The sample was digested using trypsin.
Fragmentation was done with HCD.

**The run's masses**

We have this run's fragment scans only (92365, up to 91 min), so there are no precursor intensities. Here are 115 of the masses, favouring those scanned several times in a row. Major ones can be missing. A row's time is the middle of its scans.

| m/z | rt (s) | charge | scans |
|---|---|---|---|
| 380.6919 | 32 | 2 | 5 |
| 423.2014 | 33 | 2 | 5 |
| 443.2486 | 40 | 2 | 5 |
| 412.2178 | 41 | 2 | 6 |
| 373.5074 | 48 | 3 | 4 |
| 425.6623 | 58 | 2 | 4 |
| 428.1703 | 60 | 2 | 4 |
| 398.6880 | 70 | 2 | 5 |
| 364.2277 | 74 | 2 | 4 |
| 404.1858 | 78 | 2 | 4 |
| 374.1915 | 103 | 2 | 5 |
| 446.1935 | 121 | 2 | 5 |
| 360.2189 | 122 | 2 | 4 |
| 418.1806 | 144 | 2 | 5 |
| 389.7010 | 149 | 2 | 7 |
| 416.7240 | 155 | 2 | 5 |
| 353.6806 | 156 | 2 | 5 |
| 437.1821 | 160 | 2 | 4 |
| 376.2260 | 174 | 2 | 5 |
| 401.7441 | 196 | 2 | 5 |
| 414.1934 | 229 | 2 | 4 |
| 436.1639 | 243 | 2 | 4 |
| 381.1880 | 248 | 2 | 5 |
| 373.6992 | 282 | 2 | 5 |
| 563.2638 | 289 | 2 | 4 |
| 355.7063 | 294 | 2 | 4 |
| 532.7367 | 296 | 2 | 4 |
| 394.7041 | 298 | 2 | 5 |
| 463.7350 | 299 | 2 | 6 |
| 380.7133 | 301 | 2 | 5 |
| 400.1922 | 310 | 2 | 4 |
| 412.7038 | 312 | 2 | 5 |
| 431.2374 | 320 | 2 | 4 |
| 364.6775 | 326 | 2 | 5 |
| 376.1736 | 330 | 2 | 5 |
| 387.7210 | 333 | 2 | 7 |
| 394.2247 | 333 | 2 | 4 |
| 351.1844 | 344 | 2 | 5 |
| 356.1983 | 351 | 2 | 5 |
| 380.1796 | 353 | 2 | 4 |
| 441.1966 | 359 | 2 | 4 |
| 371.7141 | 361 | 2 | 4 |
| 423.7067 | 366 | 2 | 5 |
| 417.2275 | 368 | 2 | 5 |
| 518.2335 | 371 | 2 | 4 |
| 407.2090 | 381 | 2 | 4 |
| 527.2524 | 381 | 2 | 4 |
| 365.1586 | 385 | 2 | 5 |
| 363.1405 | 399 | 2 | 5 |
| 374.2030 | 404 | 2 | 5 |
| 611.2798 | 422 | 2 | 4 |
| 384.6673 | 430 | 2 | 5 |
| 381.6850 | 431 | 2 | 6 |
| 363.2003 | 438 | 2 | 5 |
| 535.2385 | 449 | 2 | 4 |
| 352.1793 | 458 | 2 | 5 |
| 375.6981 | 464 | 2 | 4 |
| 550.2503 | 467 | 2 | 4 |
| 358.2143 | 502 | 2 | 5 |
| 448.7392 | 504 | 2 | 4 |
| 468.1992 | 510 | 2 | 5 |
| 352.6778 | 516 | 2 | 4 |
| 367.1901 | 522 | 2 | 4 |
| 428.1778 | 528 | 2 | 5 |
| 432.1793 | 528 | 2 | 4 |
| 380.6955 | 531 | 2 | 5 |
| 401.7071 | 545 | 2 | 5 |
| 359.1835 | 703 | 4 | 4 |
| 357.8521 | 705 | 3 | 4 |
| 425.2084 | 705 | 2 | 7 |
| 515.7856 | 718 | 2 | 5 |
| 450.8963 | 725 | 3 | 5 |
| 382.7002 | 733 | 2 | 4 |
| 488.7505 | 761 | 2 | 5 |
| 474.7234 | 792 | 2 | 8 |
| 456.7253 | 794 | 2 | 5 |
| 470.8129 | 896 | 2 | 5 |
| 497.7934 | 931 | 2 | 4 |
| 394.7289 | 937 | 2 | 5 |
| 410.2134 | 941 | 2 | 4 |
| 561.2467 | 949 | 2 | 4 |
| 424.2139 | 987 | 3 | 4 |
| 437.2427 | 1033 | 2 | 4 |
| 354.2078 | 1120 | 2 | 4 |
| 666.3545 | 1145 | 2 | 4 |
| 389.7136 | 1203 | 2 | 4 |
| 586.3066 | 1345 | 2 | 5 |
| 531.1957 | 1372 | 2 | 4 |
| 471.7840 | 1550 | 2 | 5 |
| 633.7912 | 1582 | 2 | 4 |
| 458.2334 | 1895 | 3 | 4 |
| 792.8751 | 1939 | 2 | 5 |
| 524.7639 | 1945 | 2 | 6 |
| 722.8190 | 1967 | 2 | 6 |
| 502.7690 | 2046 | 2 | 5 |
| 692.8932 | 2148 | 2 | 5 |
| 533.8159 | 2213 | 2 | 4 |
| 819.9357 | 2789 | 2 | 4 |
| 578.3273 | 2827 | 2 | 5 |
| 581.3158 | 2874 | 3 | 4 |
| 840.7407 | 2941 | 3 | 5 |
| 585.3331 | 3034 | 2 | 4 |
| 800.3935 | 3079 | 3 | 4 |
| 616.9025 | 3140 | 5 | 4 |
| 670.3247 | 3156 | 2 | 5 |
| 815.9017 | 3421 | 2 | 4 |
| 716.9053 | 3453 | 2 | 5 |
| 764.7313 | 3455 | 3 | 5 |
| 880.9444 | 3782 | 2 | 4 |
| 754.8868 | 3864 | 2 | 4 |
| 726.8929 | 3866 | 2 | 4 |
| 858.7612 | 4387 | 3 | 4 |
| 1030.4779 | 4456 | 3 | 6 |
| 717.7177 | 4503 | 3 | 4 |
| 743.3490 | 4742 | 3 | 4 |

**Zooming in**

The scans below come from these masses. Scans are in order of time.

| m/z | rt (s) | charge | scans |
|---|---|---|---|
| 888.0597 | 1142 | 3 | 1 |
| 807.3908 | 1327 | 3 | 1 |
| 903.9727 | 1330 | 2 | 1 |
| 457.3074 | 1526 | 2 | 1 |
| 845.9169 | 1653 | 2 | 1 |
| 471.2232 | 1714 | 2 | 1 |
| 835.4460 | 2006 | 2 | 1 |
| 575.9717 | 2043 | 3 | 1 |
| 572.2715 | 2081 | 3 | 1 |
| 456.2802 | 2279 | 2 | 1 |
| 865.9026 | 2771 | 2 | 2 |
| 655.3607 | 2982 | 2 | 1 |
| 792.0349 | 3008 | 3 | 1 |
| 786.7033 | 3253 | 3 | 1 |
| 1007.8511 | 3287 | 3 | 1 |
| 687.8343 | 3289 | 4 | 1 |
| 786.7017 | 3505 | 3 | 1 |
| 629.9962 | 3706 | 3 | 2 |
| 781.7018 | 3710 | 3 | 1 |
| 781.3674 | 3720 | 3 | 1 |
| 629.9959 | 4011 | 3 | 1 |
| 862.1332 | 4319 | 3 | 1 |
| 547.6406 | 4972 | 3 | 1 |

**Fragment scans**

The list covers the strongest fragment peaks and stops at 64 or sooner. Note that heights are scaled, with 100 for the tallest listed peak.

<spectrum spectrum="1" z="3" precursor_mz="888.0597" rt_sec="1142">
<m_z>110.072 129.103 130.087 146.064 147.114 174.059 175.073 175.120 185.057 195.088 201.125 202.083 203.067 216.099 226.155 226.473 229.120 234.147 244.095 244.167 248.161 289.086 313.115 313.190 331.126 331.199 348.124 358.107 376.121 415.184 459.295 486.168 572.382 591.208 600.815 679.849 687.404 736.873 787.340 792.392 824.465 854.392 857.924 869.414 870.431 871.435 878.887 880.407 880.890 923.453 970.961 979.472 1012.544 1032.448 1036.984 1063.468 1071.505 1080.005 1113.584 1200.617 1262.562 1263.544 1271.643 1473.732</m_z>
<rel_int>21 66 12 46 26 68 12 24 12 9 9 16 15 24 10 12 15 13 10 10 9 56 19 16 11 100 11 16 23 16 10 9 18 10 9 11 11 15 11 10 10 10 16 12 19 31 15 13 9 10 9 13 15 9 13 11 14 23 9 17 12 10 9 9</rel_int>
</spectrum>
Marked peaks: 110.07 [Imm-H], 129.10 [y1-H2O], 130.09 [y1-NH3], 146.06 [a1], 147.11 [y1], 174.06 [b1], 175.07 [internal DS-CO], 185.06 [internal DS-H2O], 201.13 [internal DL-CO], 202.08 [internal SN], 203.07 [internal DS], 216.10 [internal SQ], 226.16 [internal KP], 229.12 [internal DL], 234.15 [y2], 244.10 [internal NE], 289.09 [b2], 313.12 [internal DSQ-H2O], 313.19 [y3-H2O], 331.13 [internal DSQ], 331.20 [y3], 348.12 [a3], 358.11 [b3-H2O], 376.12 [b3], 459.30 [y4], 486.17 [b4-H2O], 572.38 [y5], 591.21 [b5], 600.82 [y11^2+], 679.85 [y13^2+], 687.40 [y6], 736.87 [y14^2+], 792.39 [y15-NH3^2+], 824.47 [y7], 857.92 [y16^2+], 970.96 [y18-NH3^2+], 979.47 [y18^2+], 1012.54 [y9], 1071.51 [y20-NH3^2+], 1080.01 [y20^2+], 1113.58 [y10], 1200.62 [y11], 1271.64 [y12]
Leading candidate: [+42.0106]-MDSQSNNENQNSASTSTHDLKPSK
ID confidence: confident, 99%
Next best: n/a

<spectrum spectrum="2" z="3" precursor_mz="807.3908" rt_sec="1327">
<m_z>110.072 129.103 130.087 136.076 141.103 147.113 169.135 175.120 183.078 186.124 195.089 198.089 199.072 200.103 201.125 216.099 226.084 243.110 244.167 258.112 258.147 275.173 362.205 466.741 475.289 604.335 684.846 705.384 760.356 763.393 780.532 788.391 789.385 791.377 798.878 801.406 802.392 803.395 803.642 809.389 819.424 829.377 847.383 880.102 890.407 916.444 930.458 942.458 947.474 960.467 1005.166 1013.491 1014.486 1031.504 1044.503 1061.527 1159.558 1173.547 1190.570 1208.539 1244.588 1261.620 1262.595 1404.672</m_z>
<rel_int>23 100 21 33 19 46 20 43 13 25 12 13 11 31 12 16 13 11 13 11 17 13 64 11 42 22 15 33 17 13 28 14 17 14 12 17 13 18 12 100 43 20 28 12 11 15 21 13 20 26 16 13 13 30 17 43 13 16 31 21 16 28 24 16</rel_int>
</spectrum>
Marked peaks: 129.10 [y1-H2O], 130.09 [y1-NH3], 147.11 [y1], 186.12 [b2], 198.09 [internal NT-H2O], 200.10 [internal AQ], 201.13 [internal SL], 216.10 [internal NT], 243.11 [internal NQ], 258.11 [internal QE], 258.15 [y2-NH3], 275.17 [y2], 362.21 [y3], 475.29 [y4], 604.34 [y5], 705.38 [y6], 760.36 [b7], 788.39 [y21^3+], 801.41 [y7-H2O], 802.39 [y7-NH3], 819.42 [y7], 829.38 [b8-H2O], 847.38 [b8], 930.46 [y8-NH3], 942.46 [b9-H2O], 947.47 [y8], 960.47 [b9], 1013.49 [b10-H2O], 1014.49 [b10-NH3], 1031.50 [b10], 1044.50 [y9-NH3], 1061.53 [y9], 1159.56 [b11], 1173.55 [y10-NH3], 1190.57 [y10], 1244.59 [y11-NH3], 1261.62 [y11]
Leading candidate: GKQESTESLAQAENQNTELSQK
ID confidence: confident, 99%
Next best: n/a

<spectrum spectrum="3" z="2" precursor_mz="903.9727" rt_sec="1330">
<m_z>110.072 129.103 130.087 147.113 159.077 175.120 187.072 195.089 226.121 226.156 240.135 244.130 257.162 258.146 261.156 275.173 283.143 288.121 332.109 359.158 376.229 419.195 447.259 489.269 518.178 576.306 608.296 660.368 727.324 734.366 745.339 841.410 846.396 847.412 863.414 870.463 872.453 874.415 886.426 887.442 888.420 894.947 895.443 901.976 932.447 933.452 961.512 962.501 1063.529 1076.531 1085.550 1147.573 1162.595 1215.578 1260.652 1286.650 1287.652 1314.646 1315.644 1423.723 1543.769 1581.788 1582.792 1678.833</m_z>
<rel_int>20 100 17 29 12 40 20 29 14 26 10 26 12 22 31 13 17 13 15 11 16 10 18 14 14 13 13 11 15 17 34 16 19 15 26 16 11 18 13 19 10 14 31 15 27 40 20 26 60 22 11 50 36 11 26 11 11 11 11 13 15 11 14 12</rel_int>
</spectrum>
Marked peaks: 175.12 [y1], 226.16 [b2], 257.16 [y2-NH3], 419.20 [internal PSAY], 660.37 [b6], 895.44 [prec-NH3^2+], 961.51 [y9], 1076.53 [y10], 1147.57 [y11], 1260.65 [y12], 1423.72 [y13], 1581.79 [y15], 1582.79 [y15 13C], 1678.83 [y16]
Leading candidate: KPSAYIADTTTANAQVR
ID confidence: confident, 99%
Next best: n/a
Probable co-eluting peptide: DATDDKVTVESAEATQK (2+), giving 147.11 [y1], 187.07 [b2], 275.17 [y2], 288.12 [b3], 447.26 [y4], 734.37 [y7], 745.34 [b7], 863.41 [y8], 1063.53 [y10], 1162.60 [y11]

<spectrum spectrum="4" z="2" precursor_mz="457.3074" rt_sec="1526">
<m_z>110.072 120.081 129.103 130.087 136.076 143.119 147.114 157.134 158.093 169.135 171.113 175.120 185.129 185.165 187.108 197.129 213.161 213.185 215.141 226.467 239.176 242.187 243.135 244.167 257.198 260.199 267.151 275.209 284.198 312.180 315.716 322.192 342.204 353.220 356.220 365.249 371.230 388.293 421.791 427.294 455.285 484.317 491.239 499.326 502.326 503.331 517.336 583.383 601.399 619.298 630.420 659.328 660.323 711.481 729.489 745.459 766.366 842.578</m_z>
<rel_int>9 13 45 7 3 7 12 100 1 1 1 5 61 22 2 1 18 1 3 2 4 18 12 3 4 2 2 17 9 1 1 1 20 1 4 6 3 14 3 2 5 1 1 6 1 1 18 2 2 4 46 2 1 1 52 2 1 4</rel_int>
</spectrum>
Marked peaks: 129.10 [y1-H2O], 130.09 [y1-NH3], 147.11 [y1], 157.13 [a2], 185.13 [b2], 185.17 [internal LV-CO], 213.16 [internal LV], 215.14 [internal LE-CO], 242.19 [internal LK], 243.14 [internal LE], 257.20 [y2-H2O], 275.21 [y2], 284.20 [b3], 315.72 [y5^2+], 342.20 [internal VLE], 353.22 [internal ELK-H2O], 356.22 [internal LEL], 365.25 [y6^2+], 371.23 [internal ELK], 388.29 [y3], 421.79 [y7^2+], 455.29 [internal LVLE], 484.32 [internal LELK], 499.33 [y4-H2O], 517.34 [y4], 630.42 [y5], 711.48 [y6-H2O], 729.49 [y6], 842.58 [y7]
Leading candidate: ALVLELKK
ID confidence: fairly confident, 95%
Next best: n/a

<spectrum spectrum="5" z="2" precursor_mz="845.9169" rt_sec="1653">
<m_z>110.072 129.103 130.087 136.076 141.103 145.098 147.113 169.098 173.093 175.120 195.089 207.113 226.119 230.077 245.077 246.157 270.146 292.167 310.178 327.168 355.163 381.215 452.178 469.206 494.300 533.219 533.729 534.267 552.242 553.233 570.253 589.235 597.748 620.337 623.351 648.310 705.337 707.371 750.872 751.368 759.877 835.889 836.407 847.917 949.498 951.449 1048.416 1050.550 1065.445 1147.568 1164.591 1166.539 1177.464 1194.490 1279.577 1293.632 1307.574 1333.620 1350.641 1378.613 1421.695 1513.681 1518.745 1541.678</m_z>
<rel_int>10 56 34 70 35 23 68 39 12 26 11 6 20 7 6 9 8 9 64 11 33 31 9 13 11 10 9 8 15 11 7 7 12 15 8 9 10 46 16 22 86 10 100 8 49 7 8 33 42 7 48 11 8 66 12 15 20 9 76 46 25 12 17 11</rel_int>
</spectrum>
Marked peaks: -
Leading candidate: unknown

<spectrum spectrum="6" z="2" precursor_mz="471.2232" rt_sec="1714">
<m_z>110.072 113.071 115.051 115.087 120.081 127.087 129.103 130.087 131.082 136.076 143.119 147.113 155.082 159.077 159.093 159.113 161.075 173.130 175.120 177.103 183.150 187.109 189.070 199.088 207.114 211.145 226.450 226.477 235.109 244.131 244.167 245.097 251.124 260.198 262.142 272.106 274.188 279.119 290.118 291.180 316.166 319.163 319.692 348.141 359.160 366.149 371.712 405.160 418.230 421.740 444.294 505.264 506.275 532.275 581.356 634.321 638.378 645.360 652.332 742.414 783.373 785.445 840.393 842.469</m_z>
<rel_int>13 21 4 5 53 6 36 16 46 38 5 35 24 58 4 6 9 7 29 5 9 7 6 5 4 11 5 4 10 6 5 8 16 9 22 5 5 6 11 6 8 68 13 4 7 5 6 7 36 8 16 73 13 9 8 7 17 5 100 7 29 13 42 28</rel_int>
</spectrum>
Marked peaks: 120.08 [Imm-F], 129.10 [y1-H2O], 130.09 [y1-NH3], 131.08 [a2], 147.11 [y1], 159.08 [b2], 159.11 [internal SV-CO], 161.08 [internal GM-CO], 187.11 [internal SV], 189.07 [internal GM], 207.11 [internal FS-CO], 235.11 [internal FS], 244.13 [y2-H2O], 251.12 [internal MF-CO], 262.14 [y2], 272.11 [b3-H2O], 279.12 [internal MF], 290.12 [b3], 319.16 [y3], 348.14 [internal MFS-H2O], 359.16 [internal SVGD], 366.15 [internal MFS], 418.23 [y4], 505.26 [y5], 634.32 [y6-H2O], 652.33 [y6], 783.37 [y7], 840.39 [y8]
Leading candidate: TGMFSVGDK
ID confidence: confident, 99%
Next best: n/a

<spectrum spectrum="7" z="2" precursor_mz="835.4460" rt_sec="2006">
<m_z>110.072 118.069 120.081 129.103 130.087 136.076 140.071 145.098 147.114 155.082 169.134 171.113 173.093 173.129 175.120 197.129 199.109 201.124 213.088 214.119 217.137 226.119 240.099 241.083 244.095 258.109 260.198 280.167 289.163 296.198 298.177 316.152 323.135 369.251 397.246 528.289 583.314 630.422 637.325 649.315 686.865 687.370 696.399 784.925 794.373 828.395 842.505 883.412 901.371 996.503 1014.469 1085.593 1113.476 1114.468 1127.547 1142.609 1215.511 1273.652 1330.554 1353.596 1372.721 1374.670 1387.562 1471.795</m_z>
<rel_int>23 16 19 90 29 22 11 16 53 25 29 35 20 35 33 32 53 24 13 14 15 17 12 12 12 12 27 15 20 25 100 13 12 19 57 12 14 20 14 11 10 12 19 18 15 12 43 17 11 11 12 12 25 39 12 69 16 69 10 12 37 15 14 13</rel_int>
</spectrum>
Marked peaks: 129.10 [y1-H2O], 130.09 [y1-NH3], 147.11 [y1], 169.13 [internal PV-CO], 171.11 [a2], 197.13 [internal PV], 199.11 [b2], 213.09 [internal PD], 244.10 [internal NE], 260.20 [y2], 280.17 [b3-H2O], 296.20 [internal PVV], 298.18 [b3], 369.25 [a4], 397.25 [b4], 528.29 [b5], 583.31 [internal PDKEI], 630.42 [y5], 637.33 [y11^2+], 649.32 [b12^2+], 686.87 [y12^2+], 687.37 [y12^2+ 13C], 696.40 [internal PDKEIL], 784.93 [y14^2+], 828.40 [b8], 842.51 [y7], 1085.59 [y9], 1142.61 [y10], 1273.65 [y11], 1372.72 [y12], 1471.80 [y13]
Leading candidate: TPVVMGNEPDKEILK
ID confidence: confident, 99%
Next best: n/a

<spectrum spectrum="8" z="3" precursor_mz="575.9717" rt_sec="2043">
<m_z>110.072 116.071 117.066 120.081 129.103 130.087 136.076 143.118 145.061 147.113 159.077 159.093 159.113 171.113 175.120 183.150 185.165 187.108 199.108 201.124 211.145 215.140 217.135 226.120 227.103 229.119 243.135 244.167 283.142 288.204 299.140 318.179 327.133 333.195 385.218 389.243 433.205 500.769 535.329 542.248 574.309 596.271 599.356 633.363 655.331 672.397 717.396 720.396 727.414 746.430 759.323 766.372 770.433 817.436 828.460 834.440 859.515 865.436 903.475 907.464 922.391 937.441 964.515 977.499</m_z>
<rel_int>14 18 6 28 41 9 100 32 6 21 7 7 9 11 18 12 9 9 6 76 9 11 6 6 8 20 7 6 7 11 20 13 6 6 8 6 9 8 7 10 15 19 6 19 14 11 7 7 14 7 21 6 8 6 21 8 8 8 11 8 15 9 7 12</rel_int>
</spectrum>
Marked peaks: 110.07 [Imm-H], 116.07 [y2-NH3^2+], 117.07 [a2], 129.10 [y1-H2O], 130.09 [y1-NH3], 145.06 [b2], 147.11 [y1], 385.22 [y3], 599.36 [y5], 727.41 [y7], 828.46 [y8]
Leading candidate: GSPESVELVTGATIHTK
ID confidence: fairly confident, 90%
Next best: n/a

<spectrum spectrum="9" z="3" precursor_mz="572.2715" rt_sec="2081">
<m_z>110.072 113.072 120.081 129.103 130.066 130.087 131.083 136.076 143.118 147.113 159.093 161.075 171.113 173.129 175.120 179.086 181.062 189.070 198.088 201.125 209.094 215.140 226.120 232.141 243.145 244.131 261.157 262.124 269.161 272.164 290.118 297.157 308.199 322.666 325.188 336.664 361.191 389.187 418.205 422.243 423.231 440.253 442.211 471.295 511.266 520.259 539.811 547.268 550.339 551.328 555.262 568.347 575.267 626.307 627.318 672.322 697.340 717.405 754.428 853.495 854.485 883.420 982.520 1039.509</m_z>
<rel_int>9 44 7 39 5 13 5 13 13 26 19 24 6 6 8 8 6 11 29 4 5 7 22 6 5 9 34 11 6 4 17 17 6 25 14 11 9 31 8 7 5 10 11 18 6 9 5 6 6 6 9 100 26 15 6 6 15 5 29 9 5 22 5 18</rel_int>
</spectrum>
Marked peaks: 110.07 [Imm-H], 159.09 [Imm-W], 161.08 [a2], 175.12 [y1], 189.07 [b2], 232.14 [y2], 290.12 [a3], 418.21 [y4], 442.21 [y8^2+], 520.26 [y10^2+], 555.26 [y5], 626.31 [y6], 697.34 [y7], 883.42 [y8], 1039.51 [y10]
Leading candidate: GMEGSTLGVWAAHGEGR
ID confidence: confident, 99%
Next best: n/a

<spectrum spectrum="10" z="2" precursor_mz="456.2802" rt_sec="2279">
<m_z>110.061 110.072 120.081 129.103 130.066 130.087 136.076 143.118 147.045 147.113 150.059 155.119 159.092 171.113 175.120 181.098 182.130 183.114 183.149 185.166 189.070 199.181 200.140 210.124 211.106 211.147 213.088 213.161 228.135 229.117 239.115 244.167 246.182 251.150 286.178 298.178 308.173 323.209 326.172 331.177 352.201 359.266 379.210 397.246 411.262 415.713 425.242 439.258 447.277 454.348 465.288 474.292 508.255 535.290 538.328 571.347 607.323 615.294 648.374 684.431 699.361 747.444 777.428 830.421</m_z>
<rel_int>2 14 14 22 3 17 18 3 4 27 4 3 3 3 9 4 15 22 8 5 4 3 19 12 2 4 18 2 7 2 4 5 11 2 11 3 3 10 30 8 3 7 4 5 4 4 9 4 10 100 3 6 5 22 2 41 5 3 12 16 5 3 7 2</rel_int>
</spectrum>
Marked peaks: 129.10 [y1-H2O], 130.09 [y1-NH3], 147.11 [y1], 200.14 [a2], 210.12 [b2-H2O], 211.11 [b2-NH3], 228.14 [b2], 246.18 [y2], 286.18 [y5^2+], 323.21 [b3-H2O], 326.17 [internal LPD], 359.27 [y3], 425.24 [internal VLPD], 439.26 [internal LPDI], 447.28 [prec-H2O^2+], 474.29 [y4], 535.29 [b5-H2O], 571.35 [y5], 648.37 [b6-H2O], 684.43 [y6], 747.44 [b7-H2O]
Leading candidate: QVLPDIVK
ID confidence: confident, 99%
Next best: n/a

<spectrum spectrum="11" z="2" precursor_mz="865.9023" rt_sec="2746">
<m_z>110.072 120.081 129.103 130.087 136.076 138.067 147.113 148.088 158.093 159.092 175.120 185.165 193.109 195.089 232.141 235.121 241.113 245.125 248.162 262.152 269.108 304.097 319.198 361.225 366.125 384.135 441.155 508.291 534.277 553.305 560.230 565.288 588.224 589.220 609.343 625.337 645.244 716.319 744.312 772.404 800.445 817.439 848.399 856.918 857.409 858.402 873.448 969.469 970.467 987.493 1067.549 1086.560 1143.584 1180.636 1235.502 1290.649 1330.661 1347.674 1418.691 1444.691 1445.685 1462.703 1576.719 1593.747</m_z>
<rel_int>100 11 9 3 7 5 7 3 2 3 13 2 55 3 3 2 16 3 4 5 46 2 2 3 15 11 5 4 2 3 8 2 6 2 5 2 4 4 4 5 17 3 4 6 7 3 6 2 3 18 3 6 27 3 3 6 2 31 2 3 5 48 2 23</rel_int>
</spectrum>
Marked peaks: 110.07 [Imm-H], 120.08 [Imm-F], 136.08 [Imm-Y], 158.09 [y1-NH3], 175.12 [y1], 241.11 [a2], 245.13 [y2-NH3], 262.15 [y2], 269.11 [b2], 304.10 [internal MDG], 361.23 [y3], 366.13 [b3-H2O], 384.14 [b3], 441.16 [b4], 508.29 [y4], 560.23 [a5], 588.22 [b5], 609.34 [y5], 645.24 [b6], 716.32 [a7], 744.31 [b7], 772.40 [y6], 873.45 [y7], 970.47 [y8-NH3], 987.49 [y8], 1086.56 [y9], 1143.58 [y10], 1290.65 [y11], 1330.66 [y12-NH3], 1347.67 [y12], 1444.69 [y13-H2O], 1445.69 [y13-NH3], 1462.70 [y13], 1576.72 [y14-NH3], 1593.75 [y14]
Leading candidate: HMDGFGVNTYTFVSR
ID confidence: confident, 99%
Next best: n/a

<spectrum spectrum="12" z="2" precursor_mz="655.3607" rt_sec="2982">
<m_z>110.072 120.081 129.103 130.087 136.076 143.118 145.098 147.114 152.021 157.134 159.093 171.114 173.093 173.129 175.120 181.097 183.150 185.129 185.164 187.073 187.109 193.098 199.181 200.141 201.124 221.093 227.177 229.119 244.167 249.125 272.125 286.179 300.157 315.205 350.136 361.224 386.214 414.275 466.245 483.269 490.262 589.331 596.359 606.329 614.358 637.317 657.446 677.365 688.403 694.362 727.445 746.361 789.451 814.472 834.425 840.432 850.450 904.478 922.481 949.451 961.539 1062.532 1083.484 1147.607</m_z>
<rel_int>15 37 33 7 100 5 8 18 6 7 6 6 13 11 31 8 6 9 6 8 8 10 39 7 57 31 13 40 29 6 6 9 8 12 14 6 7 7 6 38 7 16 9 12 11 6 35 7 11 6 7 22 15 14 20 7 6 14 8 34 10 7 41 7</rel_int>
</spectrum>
Marked peaks: 120.08 [Imm-F], 129.10 [y1-H2O], 130.09 [y1-NH3], 136.08 [Imm-Y], 145.10 [a2], 147.11 [y1], 173.09 [b2], 286.18 [b3], 606.33 [y5], 677.37 [y6], 840.43 [y7]
Leading candidate: TALALYAPTFNK
ID confidence: confident, 99%
Next best: n/a
Probable co-eluting peptide: YGEFSLAEVAPK (2+), giving 221.09 [b2], 244.17 [y2], 315.21 [y3], 350.14 [b3], 414.28 [y4], 614.36 [y6], 814.47 [y8], 961.54 [y9], 1147.61 [y11]

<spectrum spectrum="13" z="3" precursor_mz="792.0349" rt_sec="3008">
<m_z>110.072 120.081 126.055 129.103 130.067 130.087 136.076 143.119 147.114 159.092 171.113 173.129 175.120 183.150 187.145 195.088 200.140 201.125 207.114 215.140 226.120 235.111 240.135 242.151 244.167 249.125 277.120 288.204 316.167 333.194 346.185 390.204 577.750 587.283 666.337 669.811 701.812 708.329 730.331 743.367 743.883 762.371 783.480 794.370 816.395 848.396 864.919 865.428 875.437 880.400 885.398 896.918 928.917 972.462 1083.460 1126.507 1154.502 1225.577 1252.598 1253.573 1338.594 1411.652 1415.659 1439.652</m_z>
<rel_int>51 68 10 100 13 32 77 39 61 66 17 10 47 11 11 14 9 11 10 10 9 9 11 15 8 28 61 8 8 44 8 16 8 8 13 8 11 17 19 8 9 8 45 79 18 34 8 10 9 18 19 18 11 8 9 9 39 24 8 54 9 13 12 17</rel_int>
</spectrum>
Marked peaks: 110.07 [Imm-H], 120.08 [Imm-F], 136.08 [Imm-Y], 175.12 [y1], 249.13 [a2], 277.12 [b2], 390.20 [b3], 666.34 [y6-CH4SO], 669.81 [y12-CH4SO^2+], 701.81 [y12^2+], 730.33 [y6], 848.40 [y15-CH4SO^2+], 880.40 [y15^2+], 928.92 [y16^2+], 972.46 [y8]
Leading candidate: FELQPPPYPM[+15.9949]DALEPHM[+15.9949]SSR
ID confidence: fairly confident, 90%
Next best: n/a

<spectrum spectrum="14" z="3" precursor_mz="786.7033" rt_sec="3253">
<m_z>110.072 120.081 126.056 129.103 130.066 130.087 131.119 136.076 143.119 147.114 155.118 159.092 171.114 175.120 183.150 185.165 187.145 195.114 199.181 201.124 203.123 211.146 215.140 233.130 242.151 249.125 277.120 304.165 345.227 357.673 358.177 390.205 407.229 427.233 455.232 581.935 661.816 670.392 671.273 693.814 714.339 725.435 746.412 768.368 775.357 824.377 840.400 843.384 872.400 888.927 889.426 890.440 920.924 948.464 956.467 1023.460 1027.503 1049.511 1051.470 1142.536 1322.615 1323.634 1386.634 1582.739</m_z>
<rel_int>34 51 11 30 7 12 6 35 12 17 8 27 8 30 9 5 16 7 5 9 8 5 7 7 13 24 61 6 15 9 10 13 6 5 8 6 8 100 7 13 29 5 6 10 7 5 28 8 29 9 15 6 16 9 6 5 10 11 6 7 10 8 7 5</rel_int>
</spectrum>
Compared with scan 13, this peptide measures about 15.99 Da lighter. Recurring here: that scan's b2, b3 and y1. Shifted by that mass, divided by the ion's charge: that scan's y6 to 714.34, y8 to 956.47, y12^2+ to 693.81, y15^2+ to 872.40, y16^2+ to 920.92.
Marked peaks: 110.07 [Imm-H], 120.08 [Imm-F], 136.08 [Imm-Y], 175.12 [y1], 195.11 [internal PP], 242.15 [internal LQ], 249.13 [a2], 277.12 [b2], 357.67 [y6^2+], 358.18 [internal PPY], 390.21 [b3], 455.23 [internal PPPY], 661.82 [y12-CH4SO^2+], 693.81 [y12^2+], 714.34 [y6], 840.40 [y15-CH4SO^2+], 843.38 [y7], 872.40 [y15^2+], 888.93 [y16-CH4SO^2+], 889.43 [y16-CH4SO^2+ 13C], 920.92 [y16^2+], 956.47 [y8], 1027.50 [y9], 1142.54 [y10], 1322.62 [y12-CH4SO], 1386.63 [y12], 1582.74 [y14-CH4SO]
Leading candidate: FELQPPPYPM[+15.9949]DALEPHMSSR
ID confidence: confident, 99%
Next best: n/a

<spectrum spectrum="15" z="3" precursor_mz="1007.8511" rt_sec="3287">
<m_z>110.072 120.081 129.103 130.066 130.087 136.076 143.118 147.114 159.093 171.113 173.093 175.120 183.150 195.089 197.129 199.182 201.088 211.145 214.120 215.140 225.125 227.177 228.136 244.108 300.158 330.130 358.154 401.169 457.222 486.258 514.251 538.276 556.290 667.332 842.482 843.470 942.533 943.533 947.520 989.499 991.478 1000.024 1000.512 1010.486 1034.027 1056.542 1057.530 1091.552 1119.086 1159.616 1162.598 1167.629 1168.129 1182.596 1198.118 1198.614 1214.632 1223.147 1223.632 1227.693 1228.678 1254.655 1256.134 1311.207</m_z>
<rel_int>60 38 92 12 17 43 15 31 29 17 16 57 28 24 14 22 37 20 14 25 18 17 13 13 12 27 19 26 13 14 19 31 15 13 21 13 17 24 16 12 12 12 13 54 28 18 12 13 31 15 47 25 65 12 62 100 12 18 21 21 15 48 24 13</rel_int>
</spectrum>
Marked peaks: 120.08 [Imm-F], 129.10 [y1-H2O], 130.09 [y1-NH3], 136.08 [Imm-Y], 147.11 [y1], 173.09 [a2], 201.09 [b2], 330.13 [b3], 401.17 [b4], 486.26 [a5], 514.25 [b5], 1034.03 [y18^2+], 1119.09 [y20^2+], 1162.60 [y21^2+], 1198.12 [y22^2+], 1198.61 [y22^2+ 13C], 1254.66 [y23^2+], 1311.21 [y24^2+]
Leading candidate: AEEALLASGLPYTIVRPGGM[+15.9949]ERPTDSFK
ID confidence: leaning, 80%
Next best: AEEALLASGLPYTIVRPGGMERPTDSYK, doubtful, 10%
More than one sequence is compatible with the scan.

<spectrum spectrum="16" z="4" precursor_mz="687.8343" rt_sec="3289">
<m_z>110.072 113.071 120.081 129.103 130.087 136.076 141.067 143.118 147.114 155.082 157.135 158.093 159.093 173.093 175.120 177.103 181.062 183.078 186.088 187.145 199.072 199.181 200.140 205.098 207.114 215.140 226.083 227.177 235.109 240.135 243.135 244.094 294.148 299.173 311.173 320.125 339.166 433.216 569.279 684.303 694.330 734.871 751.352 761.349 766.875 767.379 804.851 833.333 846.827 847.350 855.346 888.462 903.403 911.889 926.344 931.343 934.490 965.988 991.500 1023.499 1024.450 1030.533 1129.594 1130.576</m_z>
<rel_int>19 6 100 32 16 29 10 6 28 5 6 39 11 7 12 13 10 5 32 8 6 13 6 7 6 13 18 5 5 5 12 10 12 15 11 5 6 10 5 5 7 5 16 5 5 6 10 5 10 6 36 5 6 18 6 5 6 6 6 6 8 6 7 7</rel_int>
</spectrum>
Marked peaks: 110.07 [Imm-H], 120.08 [Imm-F], 129.10 [y1-H2O], 130.09 [y1-NH3], 136.08 [Imm-Y], 147.11 [y1], 158.09 [a2], 177.10 [internal GF-CO], 186.09 [b2], 199.18 [internal LI-CO], 205.10 [internal GF], 215.14 [internal IE-CO], 227.18 [internal LI], 243.14 [internal IE], 244.09 [internal DQ], 294.15 [y2], 299.17 [b3], 320.13 [internal GFD], 569.28 [y4], 684.30 [y5], 734.87 [y13-CH4SO^2+], 766.88 [y13^2+], 767.38 [y13^2+ 13C], 965.99 [y17^2+], 991.50 [y18-CH4SO^2+], 1023.50 [y18^2+]
Leading candidate: NAIEAGFDGVEIHGAHGYLIDQFM[+15.9949]K
ID confidence: fairly confident, 90%
Next best: n/a

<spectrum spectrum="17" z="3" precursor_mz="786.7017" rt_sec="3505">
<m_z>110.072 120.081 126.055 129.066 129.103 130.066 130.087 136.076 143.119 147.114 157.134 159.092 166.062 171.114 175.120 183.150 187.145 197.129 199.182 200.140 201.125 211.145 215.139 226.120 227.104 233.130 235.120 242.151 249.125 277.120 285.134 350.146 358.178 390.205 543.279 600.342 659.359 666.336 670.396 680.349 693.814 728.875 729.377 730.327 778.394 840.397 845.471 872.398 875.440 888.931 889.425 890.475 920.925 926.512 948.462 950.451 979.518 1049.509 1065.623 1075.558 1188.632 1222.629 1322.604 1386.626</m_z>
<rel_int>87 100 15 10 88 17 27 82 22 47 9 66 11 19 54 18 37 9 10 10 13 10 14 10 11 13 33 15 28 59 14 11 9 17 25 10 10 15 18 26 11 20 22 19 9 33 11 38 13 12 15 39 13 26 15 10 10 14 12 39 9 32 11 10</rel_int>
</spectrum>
The same precursor as scan 14, but 4 min later. A modification may sit on another residue here, which would move the fragments between the two sites. Shared peaks include that scan's b2, b3, y1, y12^2+, y15^2+ and y16^2+.
Marked peaks: 110.07 [Imm-H], 120.08 [Imm-F], 136.08 [Imm-Y], 175.12 [y1], 249.13 [a2], 277.12 [b2], 358.18 [internal PPY], 390.21 [b3], 666.34 [y6-CH4SO], 693.81 [y12^2+], 730.33 [y6], 840.40 [y15-CH4SO^2+], 872.40 [y15^2+], 888.93 [y16-CH4SO^2+], 889.43 [y16-CH4SO^2+ 13C], 920.93 [y16^2+]
Leading candidate: FELQPPPYPMDALEPHM[+15.9949]SSR
ID confidence: fairly confident, 85%
Next best: n/a

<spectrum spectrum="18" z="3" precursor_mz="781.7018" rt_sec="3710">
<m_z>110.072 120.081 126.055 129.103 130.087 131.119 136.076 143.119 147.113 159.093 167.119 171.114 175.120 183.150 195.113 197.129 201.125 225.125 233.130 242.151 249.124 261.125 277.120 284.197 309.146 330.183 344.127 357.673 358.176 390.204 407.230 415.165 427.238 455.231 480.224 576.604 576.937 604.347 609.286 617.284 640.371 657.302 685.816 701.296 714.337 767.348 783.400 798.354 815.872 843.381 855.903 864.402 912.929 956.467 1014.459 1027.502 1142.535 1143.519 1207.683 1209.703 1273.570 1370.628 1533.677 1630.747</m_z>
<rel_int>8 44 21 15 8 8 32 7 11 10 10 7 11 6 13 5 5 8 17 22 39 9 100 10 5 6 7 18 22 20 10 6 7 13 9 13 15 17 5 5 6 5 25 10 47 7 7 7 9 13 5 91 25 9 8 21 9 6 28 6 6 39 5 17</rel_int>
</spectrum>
Marked peaks: 110.07 [Imm-H], 120.08 [Imm-F], 136.08 [Imm-Y], 167.12 [internal PP-CO], 175.12 [y1], 195.11 [internal PP], 233.13 [internal PY-CO], 242.15 [internal LQ], 249.12 [a2], 261.13 [internal PY], 277.12 [b2], 309.15 [y5^2+], 344.13 [internal PMD], 357.67 [y6^2+], 358.18 [internal PPY], 390.20 [b3], 415.17 [internal PMDA], 455.23 [internal PPPY], 480.22 [y4], 617.28 [y5], 685.82 [y12^2+], 701.30 [internal PPYPMD], 714.34 [y6], 767.35 [y13^2+], 815.87 [y14^2+], 843.38 [y7], 864.40 [y15^2+], 912.93 [y16^2+], 956.47 [y8], 1027.50 [y9], 1142.54 [y10], 1273.57 [y11], 1370.63 [y12], 1533.68 [y13], 1630.75 [y14]
Leading candidate: FELQPPPYPMDALEPHMSSR with an M+1 precursor
ID confidence: confident, 98%
Next best: n/a

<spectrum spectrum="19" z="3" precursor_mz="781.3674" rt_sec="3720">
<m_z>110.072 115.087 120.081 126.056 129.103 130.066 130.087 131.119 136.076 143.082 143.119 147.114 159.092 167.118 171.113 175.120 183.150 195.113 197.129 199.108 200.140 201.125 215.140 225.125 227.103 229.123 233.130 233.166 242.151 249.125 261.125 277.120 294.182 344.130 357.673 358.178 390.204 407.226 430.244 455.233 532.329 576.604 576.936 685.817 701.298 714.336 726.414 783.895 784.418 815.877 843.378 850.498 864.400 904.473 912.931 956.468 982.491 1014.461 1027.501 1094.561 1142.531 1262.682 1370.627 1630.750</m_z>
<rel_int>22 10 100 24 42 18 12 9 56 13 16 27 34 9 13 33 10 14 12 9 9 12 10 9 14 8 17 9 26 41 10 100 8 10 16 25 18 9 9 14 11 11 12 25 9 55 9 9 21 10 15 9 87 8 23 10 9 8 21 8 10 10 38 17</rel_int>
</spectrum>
Against scan 17, this peptide measures about 16.00 Da lighter. Recurring here: that scan's b2, b3 and y1. Moved by the same mass, divided by the ion's charge: scan 17's y6 to 714.34, y12^2+ to 685.82, y15^2+ to 864.40, y16^2+ to 912.93.
Marked peaks: 110.07 [Imm-H], 120.08 [Imm-F], 136.08 [Imm-Y], 167.12 [internal PP-CO], 175.12 [y1], 195.11 [internal PP], 199.11 [internal EP-CO], 227.10 [internal EP], 233.13 [internal PY-CO], 242.15 [internal LQ], 249.13 [a2], 261.13 [internal PY], 277.12 [b2], 344.13 [internal PMD], 357.67 [y6^2+], 358.18 [internal PPY], 390.20 [b3], 455.23 [internal PPPY], 685.82 [y12^2+], 701.30 [internal PPYPMD], 714.34 [y6], 815.88 [y14^2+], 843.38 [y7], 864.40 [y15^2+], 912.93 [y16^2+], 956.47 [y8], 1027.50 [y9], 1142.53 [y10], 1370.63 [y12], 1630.75 [y14]
Leading candidate: FELQPPPYPMDALEPHMSSR
ID confidence: confident, 99%
Next best: n/a

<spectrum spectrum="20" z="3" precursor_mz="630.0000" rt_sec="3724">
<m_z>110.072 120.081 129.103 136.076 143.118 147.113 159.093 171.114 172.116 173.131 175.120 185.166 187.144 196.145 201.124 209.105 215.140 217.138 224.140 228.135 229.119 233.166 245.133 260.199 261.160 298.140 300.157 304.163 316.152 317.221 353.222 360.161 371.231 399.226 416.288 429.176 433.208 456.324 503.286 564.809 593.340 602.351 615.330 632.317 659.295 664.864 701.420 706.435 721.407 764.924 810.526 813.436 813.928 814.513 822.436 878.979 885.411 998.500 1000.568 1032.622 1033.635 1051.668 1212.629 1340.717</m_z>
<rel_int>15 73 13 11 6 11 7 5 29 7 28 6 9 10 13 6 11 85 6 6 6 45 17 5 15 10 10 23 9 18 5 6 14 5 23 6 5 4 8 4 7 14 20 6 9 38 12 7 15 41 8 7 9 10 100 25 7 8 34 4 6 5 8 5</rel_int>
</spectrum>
Marked peaks: 173.13 [internal SI-CO], 175.12 [y1], 187.14 [internal TL-CO], 201.12 [internal SI], 215.14 [internal TL], 217.14 [a2], 229.12 [internal LD], 245.13 [b2], 298.14 [internal LDS-H2O], 304.16 [y2], 316.15 [internal LDS], 360.16 [b3], 433.21 [y3], 564.81 [y9^2+], 615.33 [y10^2+], 664.86 [y11^2+], 721.41 [y12^2+], 764.92 [y13^2+], 813.44 [y14-H2O^2+], 813.93 [y14-NH3^2+], 822.44 [y14^2+], 878.98 [y15^2+], 885.41 [y7-NH3], 998.50 [y8-NH3], 1212.63 [y10-NH3]
Leading candidate: MLDSIVTLLSRPEEER
ID confidence: confident, 99%
Next best: n/a

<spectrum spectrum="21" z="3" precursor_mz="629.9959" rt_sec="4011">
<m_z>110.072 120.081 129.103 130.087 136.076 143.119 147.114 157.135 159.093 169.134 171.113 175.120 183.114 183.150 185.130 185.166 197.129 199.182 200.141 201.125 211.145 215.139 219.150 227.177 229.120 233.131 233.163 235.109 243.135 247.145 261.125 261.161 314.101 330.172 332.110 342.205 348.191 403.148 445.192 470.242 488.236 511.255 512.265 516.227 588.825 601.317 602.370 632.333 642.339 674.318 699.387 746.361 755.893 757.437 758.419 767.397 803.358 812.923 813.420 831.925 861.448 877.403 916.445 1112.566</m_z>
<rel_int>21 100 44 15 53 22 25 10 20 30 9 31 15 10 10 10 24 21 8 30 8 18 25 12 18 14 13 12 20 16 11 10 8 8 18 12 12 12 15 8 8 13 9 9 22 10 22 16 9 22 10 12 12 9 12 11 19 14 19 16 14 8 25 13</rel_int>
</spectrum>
Marked peaks: 120.08 [Imm-F], 129.10 [y1-H2O], 130.09 [y1-NH3], 136.08 [Imm-Y], 147.11 [y1], 219.15 [a2], 247.15 [b2], 342.21 [internal VIE], 348.19 [y3], 511.26 [y4], 674.32 [y5], 758.42 [b7-H2O], 803.36 [y6], 916.45 [y7], 1112.57 [y9]
Leading candidate: VFLESSLPVIEYYNSK
ID confidence: confident, 99%
Next best: n/a

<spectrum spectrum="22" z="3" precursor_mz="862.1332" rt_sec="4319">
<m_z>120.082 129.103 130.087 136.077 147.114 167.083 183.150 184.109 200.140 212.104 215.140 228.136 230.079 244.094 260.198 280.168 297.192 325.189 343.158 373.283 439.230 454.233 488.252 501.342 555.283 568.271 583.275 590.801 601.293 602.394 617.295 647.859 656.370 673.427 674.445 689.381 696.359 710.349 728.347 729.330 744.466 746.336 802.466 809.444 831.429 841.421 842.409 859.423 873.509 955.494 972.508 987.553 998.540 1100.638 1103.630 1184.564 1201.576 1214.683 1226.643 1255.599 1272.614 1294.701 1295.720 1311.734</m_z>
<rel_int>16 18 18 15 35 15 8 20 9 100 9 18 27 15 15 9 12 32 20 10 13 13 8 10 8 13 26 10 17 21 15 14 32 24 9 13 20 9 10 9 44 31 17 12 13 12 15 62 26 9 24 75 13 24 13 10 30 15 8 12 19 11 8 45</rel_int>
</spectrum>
Marked peaks: 555.28 [b10^2+], 590.80 [b11^2+], 689.38 [y7], 802.47 [y8], 1103.63 [y11]
Leading candidate: ALVDRVPDENASTITTVLMVVGAGR
ID confidence: tentative, 60%
Next best: LPSSPEEEIRNTATSVGAMLQLLK, doubtful, 5%
More than one sequence is compatible with the scan.

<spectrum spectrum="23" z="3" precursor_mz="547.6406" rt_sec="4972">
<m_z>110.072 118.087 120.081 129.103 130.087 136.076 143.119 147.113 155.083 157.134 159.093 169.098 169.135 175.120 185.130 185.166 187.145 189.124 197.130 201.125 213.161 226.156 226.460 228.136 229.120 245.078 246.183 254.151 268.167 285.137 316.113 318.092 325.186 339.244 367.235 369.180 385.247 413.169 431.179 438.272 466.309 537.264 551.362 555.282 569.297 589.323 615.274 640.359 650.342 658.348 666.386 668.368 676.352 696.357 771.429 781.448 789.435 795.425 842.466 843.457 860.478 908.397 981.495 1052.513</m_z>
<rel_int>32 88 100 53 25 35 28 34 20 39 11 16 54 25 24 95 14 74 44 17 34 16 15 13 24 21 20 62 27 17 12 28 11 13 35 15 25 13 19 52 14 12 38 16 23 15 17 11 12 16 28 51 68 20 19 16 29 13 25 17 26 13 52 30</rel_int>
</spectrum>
Marked peaks: 129.10 [a2], 130.09 [y1-NH3], 147.11 [y1], 246.18 [y2], 254.15 [internal GT[-18.0106]L], 318.09 [internal SDD], 369.18 [internal GT[-18.0106]LD], 385.25 [internal SLLA], 431.18 [internal LSDD], 537.26 [b6-H2O], 555.28 [b6], 589.32 [y5], 658.35 [y6-H2O], 668.37 [b7], 676.35 [y6], 771.43 [y15^2+], 781.45 [b8], 789.44 [y7], 842.47 [y8-H2O], 843.46 [y8-NH3], 860.48 [y8]
Leading candidate: VGT[-18.0106]LDSLLALSDDLVK
ID confidence: doubtful, 35%
Next best: VGTLDS[-18.0106]LLALSDDLVK, doubtful, 25%; VGTLD[-18.0106]SLLALSDDLVK, doubtful, 25%
Too few site-determining ions to place the modification firmly.

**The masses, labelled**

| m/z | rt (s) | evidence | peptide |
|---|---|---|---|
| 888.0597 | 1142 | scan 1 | [+42.0106]-MDSQSNNENQNSASTSTHDLKPSK |
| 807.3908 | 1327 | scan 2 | GKQESTESLAQAENQNTELSQK |
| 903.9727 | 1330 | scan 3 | KPSAYIADTTTANAQVR |
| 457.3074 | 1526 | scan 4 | ALVLELKK |
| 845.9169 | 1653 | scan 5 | unlabelled |
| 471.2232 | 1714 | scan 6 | TGMFSVGDK |
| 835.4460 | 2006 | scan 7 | TPVVMGNEPDKEILK |
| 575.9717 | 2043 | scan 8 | GSPESVELVTGATIHTK |
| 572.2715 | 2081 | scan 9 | GMEGSTLGVWAAHGEGR |
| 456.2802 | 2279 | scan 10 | QVLPDIVK |
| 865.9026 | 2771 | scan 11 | HMDGFGVNTYTFVSR |
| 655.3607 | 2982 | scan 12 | TALALYAPTFNK |
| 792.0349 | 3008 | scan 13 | FELQPPPYPM[+15.9949]DALEPHM[+15.9949]SSR |
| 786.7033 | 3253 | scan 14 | FELQPPPYPM[+15.9949]DALEPHMSSR |
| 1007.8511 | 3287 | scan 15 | AEEALLASGLPYTIVRPGGM[+15.9949]ERPTDSFK (uncertain) |
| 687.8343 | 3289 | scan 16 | NAIEAGFDGVEIHGAHGYLIDQFM[+15.9949]K |
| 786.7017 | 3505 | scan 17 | FELQPPPYPMDALEPHM[+15.9949]SSR |
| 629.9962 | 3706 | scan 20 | MLDSIVTLLSRPEEER |
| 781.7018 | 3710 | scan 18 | FELQPPPYPMDALEPHMSSR with an M+1 precursor |
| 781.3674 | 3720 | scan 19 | FELQPPPYPMDALEPHMSSR |
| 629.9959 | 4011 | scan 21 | VFLESSLPVIEYYNSK |
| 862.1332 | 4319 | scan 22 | ALVDRVPDENASTITTVLMVVGAGR (uncertain) |
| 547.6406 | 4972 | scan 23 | VGT[-18.0106]LDSLLALSDDLVK (site uncertain) |